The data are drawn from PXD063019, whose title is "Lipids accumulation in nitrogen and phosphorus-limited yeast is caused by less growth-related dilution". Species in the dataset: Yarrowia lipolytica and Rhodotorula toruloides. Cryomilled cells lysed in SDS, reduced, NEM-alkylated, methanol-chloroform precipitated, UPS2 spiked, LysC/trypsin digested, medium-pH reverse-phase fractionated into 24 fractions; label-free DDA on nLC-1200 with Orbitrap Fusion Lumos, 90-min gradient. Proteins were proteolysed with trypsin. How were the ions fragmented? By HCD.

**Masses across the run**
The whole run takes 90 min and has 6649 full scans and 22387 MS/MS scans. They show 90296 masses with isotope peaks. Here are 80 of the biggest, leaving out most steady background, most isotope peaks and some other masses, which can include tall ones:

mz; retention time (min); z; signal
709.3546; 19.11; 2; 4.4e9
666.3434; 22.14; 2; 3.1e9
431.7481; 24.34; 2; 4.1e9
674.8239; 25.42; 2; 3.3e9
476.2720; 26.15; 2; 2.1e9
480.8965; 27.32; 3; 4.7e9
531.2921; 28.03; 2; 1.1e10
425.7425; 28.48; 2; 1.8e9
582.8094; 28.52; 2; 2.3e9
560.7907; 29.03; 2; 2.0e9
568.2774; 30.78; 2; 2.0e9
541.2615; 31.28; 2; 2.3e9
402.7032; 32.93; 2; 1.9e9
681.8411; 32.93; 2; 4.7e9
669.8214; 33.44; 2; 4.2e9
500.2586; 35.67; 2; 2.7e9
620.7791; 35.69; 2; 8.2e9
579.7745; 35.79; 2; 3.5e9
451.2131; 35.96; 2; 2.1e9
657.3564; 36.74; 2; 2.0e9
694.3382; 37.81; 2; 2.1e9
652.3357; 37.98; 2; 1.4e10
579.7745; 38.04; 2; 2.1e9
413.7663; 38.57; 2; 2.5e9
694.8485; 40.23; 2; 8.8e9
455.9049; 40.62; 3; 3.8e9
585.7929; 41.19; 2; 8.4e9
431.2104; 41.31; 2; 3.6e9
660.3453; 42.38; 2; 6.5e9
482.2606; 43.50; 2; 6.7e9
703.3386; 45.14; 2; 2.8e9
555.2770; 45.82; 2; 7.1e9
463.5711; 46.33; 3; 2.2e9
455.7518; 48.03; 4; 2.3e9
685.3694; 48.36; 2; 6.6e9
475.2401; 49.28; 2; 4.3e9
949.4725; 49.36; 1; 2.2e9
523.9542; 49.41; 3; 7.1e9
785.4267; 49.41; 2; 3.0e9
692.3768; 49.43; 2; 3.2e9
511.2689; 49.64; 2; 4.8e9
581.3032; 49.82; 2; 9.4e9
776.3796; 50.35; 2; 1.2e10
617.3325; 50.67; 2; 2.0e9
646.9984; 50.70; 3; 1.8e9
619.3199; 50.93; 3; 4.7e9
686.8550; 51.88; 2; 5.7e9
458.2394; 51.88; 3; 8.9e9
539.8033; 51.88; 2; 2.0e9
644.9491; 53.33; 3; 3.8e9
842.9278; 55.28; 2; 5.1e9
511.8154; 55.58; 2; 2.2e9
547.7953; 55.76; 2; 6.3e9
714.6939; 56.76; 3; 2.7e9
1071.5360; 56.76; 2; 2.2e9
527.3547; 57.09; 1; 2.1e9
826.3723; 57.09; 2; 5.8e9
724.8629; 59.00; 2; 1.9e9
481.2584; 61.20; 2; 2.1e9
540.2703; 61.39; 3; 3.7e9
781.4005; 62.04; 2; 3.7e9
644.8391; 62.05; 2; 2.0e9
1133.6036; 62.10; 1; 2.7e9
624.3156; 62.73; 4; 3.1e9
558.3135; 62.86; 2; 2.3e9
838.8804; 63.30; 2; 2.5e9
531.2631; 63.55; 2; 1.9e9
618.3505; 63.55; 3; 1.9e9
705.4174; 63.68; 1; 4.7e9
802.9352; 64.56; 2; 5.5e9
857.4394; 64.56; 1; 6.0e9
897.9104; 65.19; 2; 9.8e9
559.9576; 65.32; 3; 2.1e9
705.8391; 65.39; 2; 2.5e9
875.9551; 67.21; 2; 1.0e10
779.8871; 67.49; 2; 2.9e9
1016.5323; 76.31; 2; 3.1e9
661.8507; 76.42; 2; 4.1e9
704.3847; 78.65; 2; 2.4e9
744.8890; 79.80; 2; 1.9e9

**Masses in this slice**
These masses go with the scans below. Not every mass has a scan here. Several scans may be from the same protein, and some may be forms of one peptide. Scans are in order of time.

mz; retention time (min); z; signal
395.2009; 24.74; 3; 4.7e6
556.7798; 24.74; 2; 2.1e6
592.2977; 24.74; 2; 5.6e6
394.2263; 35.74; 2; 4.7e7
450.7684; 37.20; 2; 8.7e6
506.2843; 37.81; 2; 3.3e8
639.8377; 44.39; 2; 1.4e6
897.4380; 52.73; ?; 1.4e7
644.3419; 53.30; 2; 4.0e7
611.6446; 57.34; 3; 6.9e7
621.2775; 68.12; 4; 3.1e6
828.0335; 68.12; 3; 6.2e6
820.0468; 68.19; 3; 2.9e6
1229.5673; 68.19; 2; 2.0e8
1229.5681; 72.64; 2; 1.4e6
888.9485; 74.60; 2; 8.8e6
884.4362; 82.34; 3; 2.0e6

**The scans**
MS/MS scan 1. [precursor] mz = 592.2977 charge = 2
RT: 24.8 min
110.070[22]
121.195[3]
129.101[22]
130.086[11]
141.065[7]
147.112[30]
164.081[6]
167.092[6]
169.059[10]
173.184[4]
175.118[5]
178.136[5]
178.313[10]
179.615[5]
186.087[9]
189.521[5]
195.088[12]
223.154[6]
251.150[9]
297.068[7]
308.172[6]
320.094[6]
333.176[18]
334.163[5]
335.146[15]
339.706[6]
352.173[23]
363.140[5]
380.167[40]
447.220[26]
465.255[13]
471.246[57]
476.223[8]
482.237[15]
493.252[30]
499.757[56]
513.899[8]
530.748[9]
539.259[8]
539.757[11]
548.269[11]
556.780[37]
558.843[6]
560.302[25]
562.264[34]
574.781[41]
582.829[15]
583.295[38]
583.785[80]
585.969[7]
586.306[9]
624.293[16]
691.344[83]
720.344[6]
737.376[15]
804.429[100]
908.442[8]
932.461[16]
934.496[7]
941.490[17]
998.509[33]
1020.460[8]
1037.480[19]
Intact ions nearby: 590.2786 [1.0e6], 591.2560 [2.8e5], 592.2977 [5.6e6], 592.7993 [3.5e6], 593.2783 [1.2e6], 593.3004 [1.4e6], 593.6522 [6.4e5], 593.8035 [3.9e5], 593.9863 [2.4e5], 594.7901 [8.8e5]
Candidates:
* ANGHLMLNGEK: confident, 99%
Fragment assignments: {"immonium H": 110.070, "y1-18": 129.101, "y1-17": 130.086, "y1": 147.112, "int(GH-28)": 167.092, "b2-17": 169.059, "b2": 186.087, "int(GH)": 195.088, "int(HL-28)": 223.154, "int(HL)": 251.150, "int(GHL)": 308.172, "y3": 333.176, "a4": 352.173, "b4-17": 363.140, "b4": 380.167, "y4": 447.220, "a5": 465.255, "y8^2": 471.246, "b5-17": 476.223, "b5": 493.252, "y9^2": 499.757, "y10-17^2": 548.269, "y10^2": 556.780, "y5": 560.302, "p-18^2": 583.295, "p-17^2": 583.785, "b6": 624.293, "y6": 691.344, "b7-17": 720.344, "b7": 737.376, "y7": 804.429, "b9": 908.442, "y8": 941.490, "y9": 998.509, "b10-17": 1020.460, "b10": 1037.480}

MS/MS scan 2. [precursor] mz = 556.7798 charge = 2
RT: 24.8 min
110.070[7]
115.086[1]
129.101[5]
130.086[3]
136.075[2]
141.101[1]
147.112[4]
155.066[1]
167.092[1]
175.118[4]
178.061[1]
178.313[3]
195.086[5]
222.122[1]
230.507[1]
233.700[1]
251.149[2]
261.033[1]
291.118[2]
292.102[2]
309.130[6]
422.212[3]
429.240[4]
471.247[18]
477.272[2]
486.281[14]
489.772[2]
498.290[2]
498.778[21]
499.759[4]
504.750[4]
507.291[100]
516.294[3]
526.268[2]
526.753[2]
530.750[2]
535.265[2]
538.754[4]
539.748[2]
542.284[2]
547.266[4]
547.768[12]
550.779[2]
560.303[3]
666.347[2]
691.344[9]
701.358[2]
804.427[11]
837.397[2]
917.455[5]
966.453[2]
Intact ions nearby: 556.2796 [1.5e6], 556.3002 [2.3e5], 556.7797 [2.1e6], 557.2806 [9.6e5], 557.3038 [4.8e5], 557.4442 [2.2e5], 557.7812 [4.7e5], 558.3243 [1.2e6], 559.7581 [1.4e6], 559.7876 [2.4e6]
Relative to scan 1, the neutral mass is about 71.04 Da lighter. The peaks in common include that scan's y1, y5, y6, y7, y8^2 and y9^2. Moved by the same mass: scan 1's b4 to 309.130 (b3 here), b5 to 422.212 (b4 here), b7 to 666.347 (b6 here), b9 to 837.397 (b8 here), b10 to 966.453 (b9 here).
Candidates:
* NGHLMLNGEK: confident, 99%
Fragment assignments: {"immonium H": 110.070, "y1-18": 129.101, "y1-17": 130.086, "y1": 147.112, "b3-18": 291.118, "b3-17": 292.102, "b3": 309.130, "b4": 422.212, "y8^2": 471.247, "y9^2": 499.759, "y5-18": 542.284, "p-18^2": 547.768, "y5": 560.303, "b6": 666.347, "y6": 691.344, "y7": 804.427, "b8": 837.397, "b9": 966.453}

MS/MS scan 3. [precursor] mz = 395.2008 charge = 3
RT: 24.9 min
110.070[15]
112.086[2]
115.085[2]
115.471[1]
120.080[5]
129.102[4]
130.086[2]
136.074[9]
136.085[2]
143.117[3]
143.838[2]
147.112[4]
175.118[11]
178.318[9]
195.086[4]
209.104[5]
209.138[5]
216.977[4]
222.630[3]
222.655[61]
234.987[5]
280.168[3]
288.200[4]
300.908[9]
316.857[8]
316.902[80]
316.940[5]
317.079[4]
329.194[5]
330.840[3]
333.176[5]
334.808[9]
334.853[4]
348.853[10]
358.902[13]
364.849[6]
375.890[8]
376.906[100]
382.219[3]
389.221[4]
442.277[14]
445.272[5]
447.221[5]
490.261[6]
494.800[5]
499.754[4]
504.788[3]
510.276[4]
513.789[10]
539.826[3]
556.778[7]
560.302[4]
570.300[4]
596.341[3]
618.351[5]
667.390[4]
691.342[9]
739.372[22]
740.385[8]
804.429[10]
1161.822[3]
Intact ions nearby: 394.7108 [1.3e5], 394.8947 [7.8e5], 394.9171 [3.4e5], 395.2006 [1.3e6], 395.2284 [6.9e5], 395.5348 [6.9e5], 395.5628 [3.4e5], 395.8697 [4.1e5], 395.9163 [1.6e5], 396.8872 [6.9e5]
The same neutral mass as scan 1, in a different charge state and at about the same time. Shared peaks include that scan's y1, y3, y4, y5, y6, y7, y9^2 and y10^2.
Candidates:
* ANGHLMLNGEK: probable, 90%
Fragment assignments: {"immonium H": 110.070, "y1-18": 129.102, "y1-17": 130.086, "y1": 147.112, "y3": 333.176, "y4": 447.221, "y9^2": 499.754, "y10^2": 556.778, "y5": 560.302, "y6": 691.342, "y7": 804.429}

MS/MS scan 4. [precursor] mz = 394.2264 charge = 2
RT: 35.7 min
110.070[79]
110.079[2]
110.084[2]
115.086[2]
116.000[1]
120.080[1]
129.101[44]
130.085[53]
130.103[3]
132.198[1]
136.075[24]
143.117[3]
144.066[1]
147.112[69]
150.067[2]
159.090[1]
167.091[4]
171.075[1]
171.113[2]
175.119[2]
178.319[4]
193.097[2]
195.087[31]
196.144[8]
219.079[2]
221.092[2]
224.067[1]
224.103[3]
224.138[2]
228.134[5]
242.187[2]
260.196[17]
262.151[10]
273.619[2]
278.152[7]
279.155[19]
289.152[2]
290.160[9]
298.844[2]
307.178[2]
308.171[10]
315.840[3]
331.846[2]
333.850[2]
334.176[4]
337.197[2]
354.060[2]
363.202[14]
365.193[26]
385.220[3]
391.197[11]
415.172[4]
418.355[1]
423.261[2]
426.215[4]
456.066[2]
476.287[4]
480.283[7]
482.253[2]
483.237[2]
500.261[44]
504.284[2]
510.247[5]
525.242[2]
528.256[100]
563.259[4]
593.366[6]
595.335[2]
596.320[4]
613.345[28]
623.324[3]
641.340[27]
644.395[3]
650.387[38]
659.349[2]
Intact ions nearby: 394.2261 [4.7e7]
Candidates:
* HGLGYIK: confident, 99%
Fragment assignments: {"immonium H": 110.070, "y1-18": 129.101, "y1-17": 130.085, "y1-18 M+1": 130.103, "immonium Y": 136.075, "int(GL-28)": 143.117, "y1": 147.112, "a2": 167.091, "int(GL)": 171.113, "int(GY-28)": 193.097, "b2": 195.087, "int(GY)": 221.092, "int(GLG)": 228.134, "y2-18": 242.187, "y2": 260.196, "b3-18": 290.160, "b3": 308.171, "int(LGY)": 334.176, "a4": 337.197, "b4": 365.193, "p-18^2": 385.220, "int(GLGY)": 391.197, "y3": 423.261, "y4": 480.283, "a5": 500.261, "b5-18": 510.247, "b5": 528.256, "y5": 593.366, "a6": 613.345, "b6-18": 623.324, "b6": 641.340, "y6": 650.387}

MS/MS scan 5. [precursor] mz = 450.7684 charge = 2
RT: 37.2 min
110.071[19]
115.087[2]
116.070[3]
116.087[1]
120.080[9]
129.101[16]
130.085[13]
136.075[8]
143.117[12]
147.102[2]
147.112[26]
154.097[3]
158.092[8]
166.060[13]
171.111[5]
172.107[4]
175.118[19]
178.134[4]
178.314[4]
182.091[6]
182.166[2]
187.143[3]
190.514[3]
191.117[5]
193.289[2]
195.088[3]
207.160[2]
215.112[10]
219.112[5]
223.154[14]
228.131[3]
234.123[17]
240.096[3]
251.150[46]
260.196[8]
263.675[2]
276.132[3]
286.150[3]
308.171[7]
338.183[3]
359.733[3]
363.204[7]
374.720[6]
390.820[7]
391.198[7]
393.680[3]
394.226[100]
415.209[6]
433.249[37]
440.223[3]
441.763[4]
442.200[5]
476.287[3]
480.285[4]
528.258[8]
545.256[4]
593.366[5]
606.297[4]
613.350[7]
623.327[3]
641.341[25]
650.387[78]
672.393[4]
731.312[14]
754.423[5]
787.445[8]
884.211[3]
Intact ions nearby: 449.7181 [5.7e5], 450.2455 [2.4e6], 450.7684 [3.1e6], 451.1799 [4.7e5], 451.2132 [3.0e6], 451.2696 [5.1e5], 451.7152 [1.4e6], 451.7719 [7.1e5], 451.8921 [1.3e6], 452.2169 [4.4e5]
Against scan 4, the neutral mass is about 113.08 Da heavier. Shared peaks include that scan's y1, y2, y4, y5 and y6. Moved by the same mass: scan 4's b2 to 308.171 (b3 here), b5 to 641.341 (b6 here), b6 to 754.423 (b7 here).
Candidates:
* LHGLGYIK: confident, 99%
Fragment assignments: {"immonium H": 110.071, "y1-18": 129.101, "y1-17": 130.085, "immonium Y": 136.075, "int(GL-28)": 143.117, "y1": 147.112, "int(GL)": 171.111, "int(HG)": 195.088, "a2": 223.154, "b2": 251.150, "y2": 260.196, "b3": 308.171, "int(GLGY)": 391.198, "y7^2": 394.226, "p-18^2": 441.763, "y4": 480.285, "y5": 593.366, "b6-18": 623.327, "b6": 641.341, "y6": 650.387, "b7": 754.423, "y7": 787.445}

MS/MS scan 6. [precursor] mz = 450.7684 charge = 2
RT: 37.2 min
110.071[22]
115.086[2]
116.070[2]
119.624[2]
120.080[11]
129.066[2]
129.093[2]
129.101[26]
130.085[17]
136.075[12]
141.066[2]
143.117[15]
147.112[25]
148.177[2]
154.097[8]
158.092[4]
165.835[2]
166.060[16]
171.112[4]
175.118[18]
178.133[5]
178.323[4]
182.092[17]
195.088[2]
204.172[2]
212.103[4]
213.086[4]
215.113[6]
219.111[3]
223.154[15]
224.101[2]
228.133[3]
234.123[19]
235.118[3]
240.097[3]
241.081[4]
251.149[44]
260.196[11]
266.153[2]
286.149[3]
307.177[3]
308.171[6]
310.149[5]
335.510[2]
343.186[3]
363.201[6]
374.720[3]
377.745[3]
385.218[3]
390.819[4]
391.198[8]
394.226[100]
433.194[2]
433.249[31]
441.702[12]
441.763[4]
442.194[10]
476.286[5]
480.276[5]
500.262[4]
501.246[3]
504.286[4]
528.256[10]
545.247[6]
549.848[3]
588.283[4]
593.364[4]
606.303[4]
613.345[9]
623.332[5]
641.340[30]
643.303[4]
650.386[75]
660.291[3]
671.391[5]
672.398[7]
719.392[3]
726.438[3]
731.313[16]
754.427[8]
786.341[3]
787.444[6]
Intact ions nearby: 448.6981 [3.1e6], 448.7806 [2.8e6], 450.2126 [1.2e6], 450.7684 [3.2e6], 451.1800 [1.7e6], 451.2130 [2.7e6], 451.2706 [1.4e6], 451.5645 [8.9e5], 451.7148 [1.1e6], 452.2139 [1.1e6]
Same precursor as scan 5 and at about the same time. Recurring here: scan 5's b7, y1, y2, y4, y5, y6, y7 and y7^2.
Candidates:
* LHGLGYIK: confident, 99%
Fragment assignments: {"immonium H": 110.071, "y1-18": 129.101, "y1-17": 130.085, "immonium Y": 136.075, "int(GL-28)": 143.117, "y1": 147.112, "int(GL)": 171.112, "int(HG)": 195.088, "a2": 223.154, "int(GLG)": 228.133, "b2": 251.149, "y2": 260.196, "b3": 308.171, "int(GLGY)": 391.198, "y7^2": 394.226, "p-18^2": 441.763, "y4": 480.276, "y5": 593.364, "a6": 613.345, "b6-18": 623.332, "b6": 641.340, "y6": 650.386, "b7": 754.427, "y7": 787.444}

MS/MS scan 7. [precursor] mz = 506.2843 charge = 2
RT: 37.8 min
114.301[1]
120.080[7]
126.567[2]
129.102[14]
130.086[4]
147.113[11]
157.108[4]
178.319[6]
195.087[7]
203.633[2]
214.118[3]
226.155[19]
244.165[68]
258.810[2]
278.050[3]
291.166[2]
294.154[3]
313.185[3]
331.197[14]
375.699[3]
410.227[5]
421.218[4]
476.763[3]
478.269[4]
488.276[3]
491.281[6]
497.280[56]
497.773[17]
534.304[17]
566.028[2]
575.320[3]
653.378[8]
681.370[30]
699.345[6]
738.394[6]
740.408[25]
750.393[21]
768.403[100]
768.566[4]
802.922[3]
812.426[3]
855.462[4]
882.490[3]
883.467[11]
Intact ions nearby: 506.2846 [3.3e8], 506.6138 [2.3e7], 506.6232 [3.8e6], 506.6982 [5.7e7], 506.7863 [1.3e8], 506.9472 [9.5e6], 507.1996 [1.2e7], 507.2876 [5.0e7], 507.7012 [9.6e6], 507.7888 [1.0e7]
Candidates:
* RYTIFSPK: confident, 99%
Fragment assignments: {"immonium F": 120.080, "y1-18": 129.102, "y1-17": 130.086, "y1": 147.113, "y2-18": 226.155, "y2": 244.165, "y3-18": 313.185, "y3": 331.197, "b6-18^2": 375.699, "b3": 421.218, "y4": 478.269, "p-18^2": 497.280, "p-17^2": 497.773, "b4": 534.304, "a5": 653.378, "b5": 681.370, "a6": 740.408, "b6-18": 750.393, "b6": 768.403, "y7": 855.462}

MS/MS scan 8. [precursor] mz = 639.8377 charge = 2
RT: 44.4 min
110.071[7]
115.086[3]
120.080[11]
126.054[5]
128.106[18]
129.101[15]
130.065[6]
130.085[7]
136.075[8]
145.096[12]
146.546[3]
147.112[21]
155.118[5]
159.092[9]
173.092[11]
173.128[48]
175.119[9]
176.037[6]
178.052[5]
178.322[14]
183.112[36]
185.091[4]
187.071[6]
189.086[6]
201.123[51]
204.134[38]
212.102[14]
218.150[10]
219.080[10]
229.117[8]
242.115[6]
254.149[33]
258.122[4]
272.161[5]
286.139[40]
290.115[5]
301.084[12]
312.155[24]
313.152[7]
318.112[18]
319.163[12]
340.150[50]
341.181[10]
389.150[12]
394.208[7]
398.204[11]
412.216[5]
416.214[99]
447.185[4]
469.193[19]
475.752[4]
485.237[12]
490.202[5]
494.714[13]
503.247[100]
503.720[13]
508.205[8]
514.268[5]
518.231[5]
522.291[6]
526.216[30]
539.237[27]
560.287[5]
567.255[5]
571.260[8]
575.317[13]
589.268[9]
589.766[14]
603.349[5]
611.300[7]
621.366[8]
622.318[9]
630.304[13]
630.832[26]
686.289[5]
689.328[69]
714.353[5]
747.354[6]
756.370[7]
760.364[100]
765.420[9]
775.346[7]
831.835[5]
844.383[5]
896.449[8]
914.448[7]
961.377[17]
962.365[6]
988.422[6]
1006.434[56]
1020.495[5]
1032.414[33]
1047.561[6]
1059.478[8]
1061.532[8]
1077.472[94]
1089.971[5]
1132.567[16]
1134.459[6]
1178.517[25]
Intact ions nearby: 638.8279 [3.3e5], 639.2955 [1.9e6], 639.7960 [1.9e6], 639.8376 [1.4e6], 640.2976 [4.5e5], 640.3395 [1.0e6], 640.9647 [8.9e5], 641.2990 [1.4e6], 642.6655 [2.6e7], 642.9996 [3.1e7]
Candidates:
* EIRDAELSFAK: likely, 65%
* none of these: unlikely, 35%
Fragment assignments: {"immonium F": 120.080, "y1-18": 129.101, "y1-17": 130.085, "y1": 147.112, "y2-17": 201.123, "y2": 218.150, "b4": 514.268, "y10^2": 575.317, "p-18^2": 630.832, "b6": 714.353, "y7": 765.420, "b8-18": 896.449, "b8": 914.448, "b9": 1061.532, "b10": 1132.567}

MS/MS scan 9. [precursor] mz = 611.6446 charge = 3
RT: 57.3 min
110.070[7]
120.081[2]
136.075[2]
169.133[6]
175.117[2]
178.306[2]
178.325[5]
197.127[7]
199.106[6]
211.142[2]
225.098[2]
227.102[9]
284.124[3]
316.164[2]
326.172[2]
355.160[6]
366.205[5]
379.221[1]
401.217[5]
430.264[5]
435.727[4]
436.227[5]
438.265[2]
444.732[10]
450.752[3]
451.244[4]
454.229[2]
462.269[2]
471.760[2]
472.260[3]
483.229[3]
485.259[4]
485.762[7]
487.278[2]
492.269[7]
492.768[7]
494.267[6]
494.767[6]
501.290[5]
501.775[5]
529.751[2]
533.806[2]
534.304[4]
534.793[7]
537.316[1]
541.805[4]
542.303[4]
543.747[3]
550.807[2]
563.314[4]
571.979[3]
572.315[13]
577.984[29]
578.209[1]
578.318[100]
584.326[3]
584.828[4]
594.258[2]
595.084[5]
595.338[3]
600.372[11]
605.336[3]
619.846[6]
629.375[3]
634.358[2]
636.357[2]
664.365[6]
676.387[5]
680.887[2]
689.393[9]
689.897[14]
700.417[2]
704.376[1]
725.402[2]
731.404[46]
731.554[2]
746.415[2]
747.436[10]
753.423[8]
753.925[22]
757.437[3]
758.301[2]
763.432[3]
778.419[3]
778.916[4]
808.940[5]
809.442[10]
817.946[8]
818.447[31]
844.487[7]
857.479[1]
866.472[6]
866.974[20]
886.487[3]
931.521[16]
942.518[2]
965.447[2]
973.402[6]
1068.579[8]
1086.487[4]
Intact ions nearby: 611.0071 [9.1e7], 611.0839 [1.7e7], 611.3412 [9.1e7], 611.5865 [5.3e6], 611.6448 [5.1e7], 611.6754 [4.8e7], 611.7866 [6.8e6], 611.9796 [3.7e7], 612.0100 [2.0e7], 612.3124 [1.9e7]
Candidates:
* SETM(ox)HGVTNLFVAPSVK: probable, 90%
Fragment assignments: {"immonium H": 110.070, "immonium F": 120.081, "y4": 430.264, "b10^2": 543.747, "y6": 600.372, "y7": 747.436, "b9": 973.402, "b10": 1086.487}
Probably co-isolated: VPEGAPLVHSLPATSSLR/3 at m/z 611.01, with y1 175.117, b2 197.127, b3 326.172, b5 454.229, y4 462.269, y5 563.314, b7 664.365, y7 731.404, b8 763.432, y8 844.487, y9 931.521, y10 1068.579

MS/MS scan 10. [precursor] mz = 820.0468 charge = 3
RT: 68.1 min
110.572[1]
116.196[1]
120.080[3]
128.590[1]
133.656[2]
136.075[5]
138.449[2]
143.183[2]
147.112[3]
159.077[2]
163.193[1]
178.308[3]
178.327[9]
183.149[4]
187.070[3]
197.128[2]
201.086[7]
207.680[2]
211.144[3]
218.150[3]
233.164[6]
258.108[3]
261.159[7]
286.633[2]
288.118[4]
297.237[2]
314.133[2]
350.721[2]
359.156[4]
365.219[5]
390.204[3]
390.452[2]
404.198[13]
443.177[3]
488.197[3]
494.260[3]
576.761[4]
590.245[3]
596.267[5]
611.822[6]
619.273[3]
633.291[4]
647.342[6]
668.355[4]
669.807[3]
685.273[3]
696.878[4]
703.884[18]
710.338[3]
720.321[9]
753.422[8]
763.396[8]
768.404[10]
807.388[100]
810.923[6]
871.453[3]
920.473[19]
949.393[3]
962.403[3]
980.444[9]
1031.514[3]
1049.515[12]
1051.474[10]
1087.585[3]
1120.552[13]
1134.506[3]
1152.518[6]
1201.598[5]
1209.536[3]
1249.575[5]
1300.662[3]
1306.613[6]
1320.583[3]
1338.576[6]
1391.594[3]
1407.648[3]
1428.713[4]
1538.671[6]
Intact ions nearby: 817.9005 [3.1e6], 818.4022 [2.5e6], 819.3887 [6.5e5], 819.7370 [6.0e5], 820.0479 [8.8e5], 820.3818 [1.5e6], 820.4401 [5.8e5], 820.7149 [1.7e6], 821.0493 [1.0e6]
Candidates:
* LFEQDSPYATGEAEIPSEEFAK: confident, 99%
Fragment assignments: {"immonium F": 120.080, "immonium Y": 136.075, "y1": 147.112, "int(TG)": 159.077, "int(IP-28)": 183.149, "int(GE)": 187.070, "int(EA)": 201.086, "int(IP)": 211.144, "y2": 218.150, "a2": 233.164, "int(EQ)": 258.108, "b2": 261.159, "int(TGE)": 288.118, "int(PSE)": 314.133, "int(ATGE)": 359.156, "y3": 365.219, "b3": 390.204, "y7^2": 404.198, "int(PSEE)": 443.177, "y4": 494.260, "int(PSEEF)": 590.245, "int(PYATGE)": 619.273, "b5": 633.291, "y6": 710.338, "b6": 720.321, "y7": 807.388, "y8": 920.473, "b8": 980.444, "y9-18": 1031.514, "y9": 1049.515, "b9": 1051.474, "y10": 1120.552, "b10-18": 1134.506, "b10": 1152.518, "b11": 1209.536, "y11": 1249.575, "y12": 1306.613, "b12-18": 1320.583, "b12": 1338.576, "b13-18": 1391.594, "y13": 1407.648, "b14": 1538.671}

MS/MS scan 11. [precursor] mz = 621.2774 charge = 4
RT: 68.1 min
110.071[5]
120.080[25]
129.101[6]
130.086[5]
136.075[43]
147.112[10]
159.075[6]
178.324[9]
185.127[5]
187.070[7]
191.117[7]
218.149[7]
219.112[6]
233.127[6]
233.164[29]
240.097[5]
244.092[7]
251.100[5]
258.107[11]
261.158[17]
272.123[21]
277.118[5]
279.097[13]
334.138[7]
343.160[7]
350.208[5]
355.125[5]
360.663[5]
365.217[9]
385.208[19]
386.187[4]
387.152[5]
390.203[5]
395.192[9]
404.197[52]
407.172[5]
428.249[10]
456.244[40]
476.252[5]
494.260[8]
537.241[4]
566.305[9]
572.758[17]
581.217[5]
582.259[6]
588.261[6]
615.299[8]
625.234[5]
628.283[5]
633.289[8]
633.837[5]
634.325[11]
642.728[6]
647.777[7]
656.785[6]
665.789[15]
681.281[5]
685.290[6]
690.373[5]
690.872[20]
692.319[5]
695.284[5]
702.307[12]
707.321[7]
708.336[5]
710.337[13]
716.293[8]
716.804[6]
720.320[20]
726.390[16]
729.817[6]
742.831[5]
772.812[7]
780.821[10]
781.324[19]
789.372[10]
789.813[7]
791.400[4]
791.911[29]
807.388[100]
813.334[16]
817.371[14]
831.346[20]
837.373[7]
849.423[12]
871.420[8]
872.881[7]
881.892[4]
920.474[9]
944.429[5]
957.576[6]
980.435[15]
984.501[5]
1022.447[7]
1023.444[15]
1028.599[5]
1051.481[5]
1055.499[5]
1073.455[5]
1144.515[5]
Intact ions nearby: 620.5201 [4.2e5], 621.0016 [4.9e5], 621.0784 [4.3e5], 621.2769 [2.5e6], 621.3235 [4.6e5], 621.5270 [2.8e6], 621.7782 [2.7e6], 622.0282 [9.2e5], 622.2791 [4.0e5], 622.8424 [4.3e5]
Relative to scan 10, the neutral mass is about 23.96 Da heavier. Shared peaks include that scan's y1, y2, y3, y4, y6, y7, y7^2 and y8. Moved by the same mass: that scan's y10 to 1144.515.
Candidates:
* LFEQDSPYATGEAEIPSEEFAK with an aluminium ion in place of three protons (+23.958 Da) (unlocalised): probable, 90%
Fragment assignments: {"immonium F": 120.080, "y1-18": 129.101, "y1-17": 130.086, "immonium Y": 136.075, "y1": 147.112, "int(TG)": 159.075, "int(GE)": 187.070, "int(FA-28)": 191.117, "y2": 218.149, "int(FA)": 219.112, "a2": 233.164, "int(EQ-18)": 240.097, "int(QD)": 244.092, "int(EQ)": 258.107, "b2": 261.158, "int(FE)": 277.118, "y3": 365.217, "b3": 390.203, "y7-18^2": 395.192, "y7^2": 404.197, "y4-18": 476.252, "y4": 494.260, "y9^2": 537.241, "y10^2": 572.758, "y11-18^2": 628.283, "b5": 633.289, "y12-18^2": 656.785, "y12^2": 665.789, "y6-18": 692.319, "b6-18": 702.307, "y6": 710.337, "b6": 720.320, "y14-18^2": 742.831, "y7-18": 789.372, "y7": 807.388, "b7": 817.371, "y16-18^2": 872.881, "y16^2": 881.892, "y8": 920.474, "b8": 980.435, "b9": 1051.481, "y10": 1144.515}

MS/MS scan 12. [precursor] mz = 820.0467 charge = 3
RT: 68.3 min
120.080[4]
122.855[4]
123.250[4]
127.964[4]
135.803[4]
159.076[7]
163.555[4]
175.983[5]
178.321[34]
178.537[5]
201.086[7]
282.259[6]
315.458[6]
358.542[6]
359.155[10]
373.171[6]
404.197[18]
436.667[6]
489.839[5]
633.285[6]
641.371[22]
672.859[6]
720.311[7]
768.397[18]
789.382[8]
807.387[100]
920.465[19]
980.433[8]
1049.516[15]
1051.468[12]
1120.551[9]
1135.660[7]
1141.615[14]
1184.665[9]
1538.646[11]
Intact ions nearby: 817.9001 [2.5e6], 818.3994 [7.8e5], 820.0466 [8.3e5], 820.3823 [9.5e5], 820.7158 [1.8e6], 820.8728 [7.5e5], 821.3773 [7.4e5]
The same precursor as scan 10 and at about the same time. Recurring here: that scan's b8, b9, b14, y7, y7^2, y8, y9 and y10.
Candidates:
* LFEQDSPYATGEAEIPSEEFAK: probable, 90%
Fragment assignments: {"immonium F": 120.080, "int(TG)": 159.076, "int(EA)": 201.086, "int(ATGE)": 359.155, "y7^2": 404.197, "b5": 633.285, "b6": 720.311, "y7-18": 789.382, "y7": 807.387, "y8": 920.465, "b8": 980.433, "y9": 1049.516, "b9": 1051.468, "y10": 1120.551, "b14": 1538.646}

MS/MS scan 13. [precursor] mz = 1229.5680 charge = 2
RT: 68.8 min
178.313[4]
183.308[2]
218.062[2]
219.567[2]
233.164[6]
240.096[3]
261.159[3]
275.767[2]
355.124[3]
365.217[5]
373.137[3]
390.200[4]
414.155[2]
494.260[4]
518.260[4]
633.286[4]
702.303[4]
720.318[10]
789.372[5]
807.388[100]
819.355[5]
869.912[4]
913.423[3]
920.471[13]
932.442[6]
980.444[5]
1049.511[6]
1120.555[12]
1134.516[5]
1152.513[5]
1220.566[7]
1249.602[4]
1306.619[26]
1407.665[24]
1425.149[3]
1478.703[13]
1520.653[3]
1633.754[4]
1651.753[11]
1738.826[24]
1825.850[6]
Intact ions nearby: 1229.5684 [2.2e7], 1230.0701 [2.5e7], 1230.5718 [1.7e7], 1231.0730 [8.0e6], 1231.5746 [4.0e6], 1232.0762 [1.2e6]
The same neutral mass as scan 10, at another charge. Recurring here: scan 10's y4, y7, y8, y9, y10, y11, y12 and y13.
Candidates:
* LFEQDSPYATGEAEIPSEEFAK: confident, 99%
Fragment assignments: {"a2": 233.164, "b2": 261.159, "int(EQD-18)": 355.124, "y3": 365.217, "int(EQD)": 373.137, "b3": 390.200, "y4": 494.260, "b4": 518.260, "b5": 633.286, "b6-18": 702.303, "b6": 720.318, "y7-18": 789.372, "y7": 807.388, "y16^2": 869.912, "y17^2": 913.423, "y8": 920.471, "b8": 980.444, "y9": 1049.511, "y10": 1120.555, "b10-18": 1134.516, "b10": 1152.513, "p-18^2": 1220.566, "y11": 1249.602, "y12": 1306.619, "y13": 1407.665, "y14": 1478.703, "b14-18": 1520.653, "b15-18": 1633.754, "b15": 1651.753, "y16": 1738.826, "y17": 1825.850}

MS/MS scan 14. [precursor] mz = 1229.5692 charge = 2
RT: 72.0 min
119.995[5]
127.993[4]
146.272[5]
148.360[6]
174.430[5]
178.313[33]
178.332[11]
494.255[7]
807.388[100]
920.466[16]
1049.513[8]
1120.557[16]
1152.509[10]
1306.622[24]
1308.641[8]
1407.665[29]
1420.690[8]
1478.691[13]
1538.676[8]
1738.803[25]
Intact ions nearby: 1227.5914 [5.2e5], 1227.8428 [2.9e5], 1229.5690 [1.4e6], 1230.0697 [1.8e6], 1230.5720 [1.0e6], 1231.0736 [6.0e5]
Same precursor as scan 13, but 3 min later. The peaks in common include that scan's y7, y8, y9, y10, y12, y13, y14 and y16.
Candidates:
* LFEQDSPYATGEAEIPSEEFAK: probable, 90%
Fragment assignments: {"y4": 494.255, "y7": 807.388, "y8": 920.466, "y9": 1049.513, "y10": 1120.557, "b10": 1152.509, "y12": 1306.622, "y13": 1407.665, "y14": 1478.691, "b14": 1538.676, "y16": 1738.803}

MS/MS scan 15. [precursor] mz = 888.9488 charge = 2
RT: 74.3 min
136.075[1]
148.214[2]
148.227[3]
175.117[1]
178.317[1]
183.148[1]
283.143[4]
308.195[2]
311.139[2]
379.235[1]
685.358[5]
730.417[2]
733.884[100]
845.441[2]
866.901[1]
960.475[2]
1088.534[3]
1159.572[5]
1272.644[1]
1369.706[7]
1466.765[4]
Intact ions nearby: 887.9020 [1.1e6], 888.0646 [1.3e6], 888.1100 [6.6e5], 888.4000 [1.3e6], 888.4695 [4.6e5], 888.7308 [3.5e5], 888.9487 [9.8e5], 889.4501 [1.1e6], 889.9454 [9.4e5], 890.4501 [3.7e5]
Candidates:
* YFPPIAQDDLNALGSR: confident, 99%
Fragment assignments: {"immonium Y": 136.075, "y1": 175.117, "a2": 283.143, "int(PPI)": 308.195, "b2": 311.139, "int(PPIA)": 379.235, "y13^2": 685.358, "y7": 730.417, "y14^2": 733.884, "y8": 845.441, "y9": 960.475, "y10": 1088.534, "y11": 1159.572, "y12": 1272.644, "y13": 1369.706, "y14": 1466.765}

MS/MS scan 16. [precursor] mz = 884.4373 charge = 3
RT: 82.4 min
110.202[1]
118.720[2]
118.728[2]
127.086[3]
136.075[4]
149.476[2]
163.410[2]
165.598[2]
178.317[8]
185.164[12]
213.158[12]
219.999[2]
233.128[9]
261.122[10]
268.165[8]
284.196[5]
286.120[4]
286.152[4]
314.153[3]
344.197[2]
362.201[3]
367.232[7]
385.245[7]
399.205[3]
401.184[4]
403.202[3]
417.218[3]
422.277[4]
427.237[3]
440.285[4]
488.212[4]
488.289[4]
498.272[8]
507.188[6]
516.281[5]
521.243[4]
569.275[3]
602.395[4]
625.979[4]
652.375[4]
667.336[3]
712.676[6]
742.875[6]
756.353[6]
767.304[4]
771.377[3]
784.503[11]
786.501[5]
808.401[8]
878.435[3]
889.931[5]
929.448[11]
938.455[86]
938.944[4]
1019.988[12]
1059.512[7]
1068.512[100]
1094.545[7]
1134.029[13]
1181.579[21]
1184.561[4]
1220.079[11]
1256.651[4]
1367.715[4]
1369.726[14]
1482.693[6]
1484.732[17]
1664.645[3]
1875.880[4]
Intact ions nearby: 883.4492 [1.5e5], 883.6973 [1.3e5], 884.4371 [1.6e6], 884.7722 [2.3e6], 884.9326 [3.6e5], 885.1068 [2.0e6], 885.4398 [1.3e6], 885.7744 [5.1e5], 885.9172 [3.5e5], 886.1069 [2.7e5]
Candidates:
* VLATMPYPYMN(deam)GSLH(ox)LGHGFTISK: possible, 45%
* VLATMPYPYMN(deam)GSLHLGH(ox)GFTISK: possible, 45%
Fragment assignments, taking the likeliest candidate: {"immonium Y": 136.075, "a2": 185.164, "b2": 213.158, "int(PY-28)": 233.128, "int(PY)": 261.122, "b3": 284.196, "b4-18": 367.232, "b4": 385.245, "int(ATMP)": 401.184, "int(LATM)": 417.218, "a5": 488.289, "b5-18": 498.272, "int(PYMN(deam))": 507.188, "b5": 516.281, "y6": 652.375, "y14^2": 742.875, "int(PYPYMN(deam))": 767.304, "y15^2": 808.401, "p-18^3": 878.435, "y16^2": 889.931, "y17-18^2": 929.448, "y17^2": 938.455, "y18^2": 1019.988, "y19-18^2": 1059.512, "y19^2": 1068.512, "y20^2": 1134.029, "y21^2": 1184.561, "y22^2": 1220.079, "y13": 1369.726, "y14": 1484.732, "y17": 1875.880}

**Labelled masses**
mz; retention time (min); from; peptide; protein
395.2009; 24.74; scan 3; ANGHLMLNGEK; leucine--tRNA ligase (A0A0K3CMW6)
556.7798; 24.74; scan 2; NGHLMLNGEK; leucine--tRNA ligase (A0A0K3CMW6)
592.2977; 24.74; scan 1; ANGHLMLNGEK; leucine--tRNA ligase (A0A0K3CMW6)
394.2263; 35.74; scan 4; HGLGYIK; leucine--tRNA ligase (A0A0K3CMW6)
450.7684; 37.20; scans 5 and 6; LHGLGYIK; leucine--tRNA ligase (A0A0K3CMW6)
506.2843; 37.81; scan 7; RYTIFSPK; leucine--tRNA ligase (A0A0K3CMW6)
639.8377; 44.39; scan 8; EIRDAELSFAK (uncertain); leucine--tRNA ligase (A0A0K3CMW6), if the peptide is right
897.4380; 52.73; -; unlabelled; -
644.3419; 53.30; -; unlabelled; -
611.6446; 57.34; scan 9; SETM(ox)HGVTNLFVAPSVK; leucine--tRNA ligase (A0A0K3CMW6)
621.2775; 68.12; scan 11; LFEQDSPYATGEAEIPSEEFAK with an aluminium ion in place of three protons (+23.958 Da) (unlocalised); leucine--tRNA ligase (A0A0K3CMW6)
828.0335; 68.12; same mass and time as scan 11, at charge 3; LFEQDSPYATGEAEIPSEEFAK with an aluminium ion in place of three protons (+23.958 Da); the site is not settled; leucine--tRNA ligase (A0A0K3CMW6)
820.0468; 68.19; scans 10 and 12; LFEQDSPYATGEAEIPSEEFAK; leucine--tRNA ligase (A0A0K3CMW6)
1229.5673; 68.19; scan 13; LFEQDSPYATGEAEIPSEEFAK; leucine--tRNA ligase (A0A0K3CMW6)
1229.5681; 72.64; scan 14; LFEQDSPYATGEAEIPSEEFAK; leucine--tRNA ligase (A0A0K3CMW6)
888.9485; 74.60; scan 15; YFPPIAQDDLNALGSR; leucine--tRNA ligase (A0A0K3CMW6)
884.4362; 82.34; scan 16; VLATMPYPYMN(deam)GSLH(ox)LGHGFTISK (site uncertain); leucine--tRNA ligase (A0A0K3CMW6)

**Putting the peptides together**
- Scans 1, 2, 3, 4, 5, 6, 7, 9, 10, 11, 12, 13, 14, 15 and 16: 9 peptides of leucine--tRNA ligase (FGENESH: predicted gene_12.68, A0A0K3CMW6). These scans cover residues 45-66, 78-101, 225-240, 267-274, 278-285, 341-357 and 751-761 of its 1120 residues. Scan 8 may belong here too.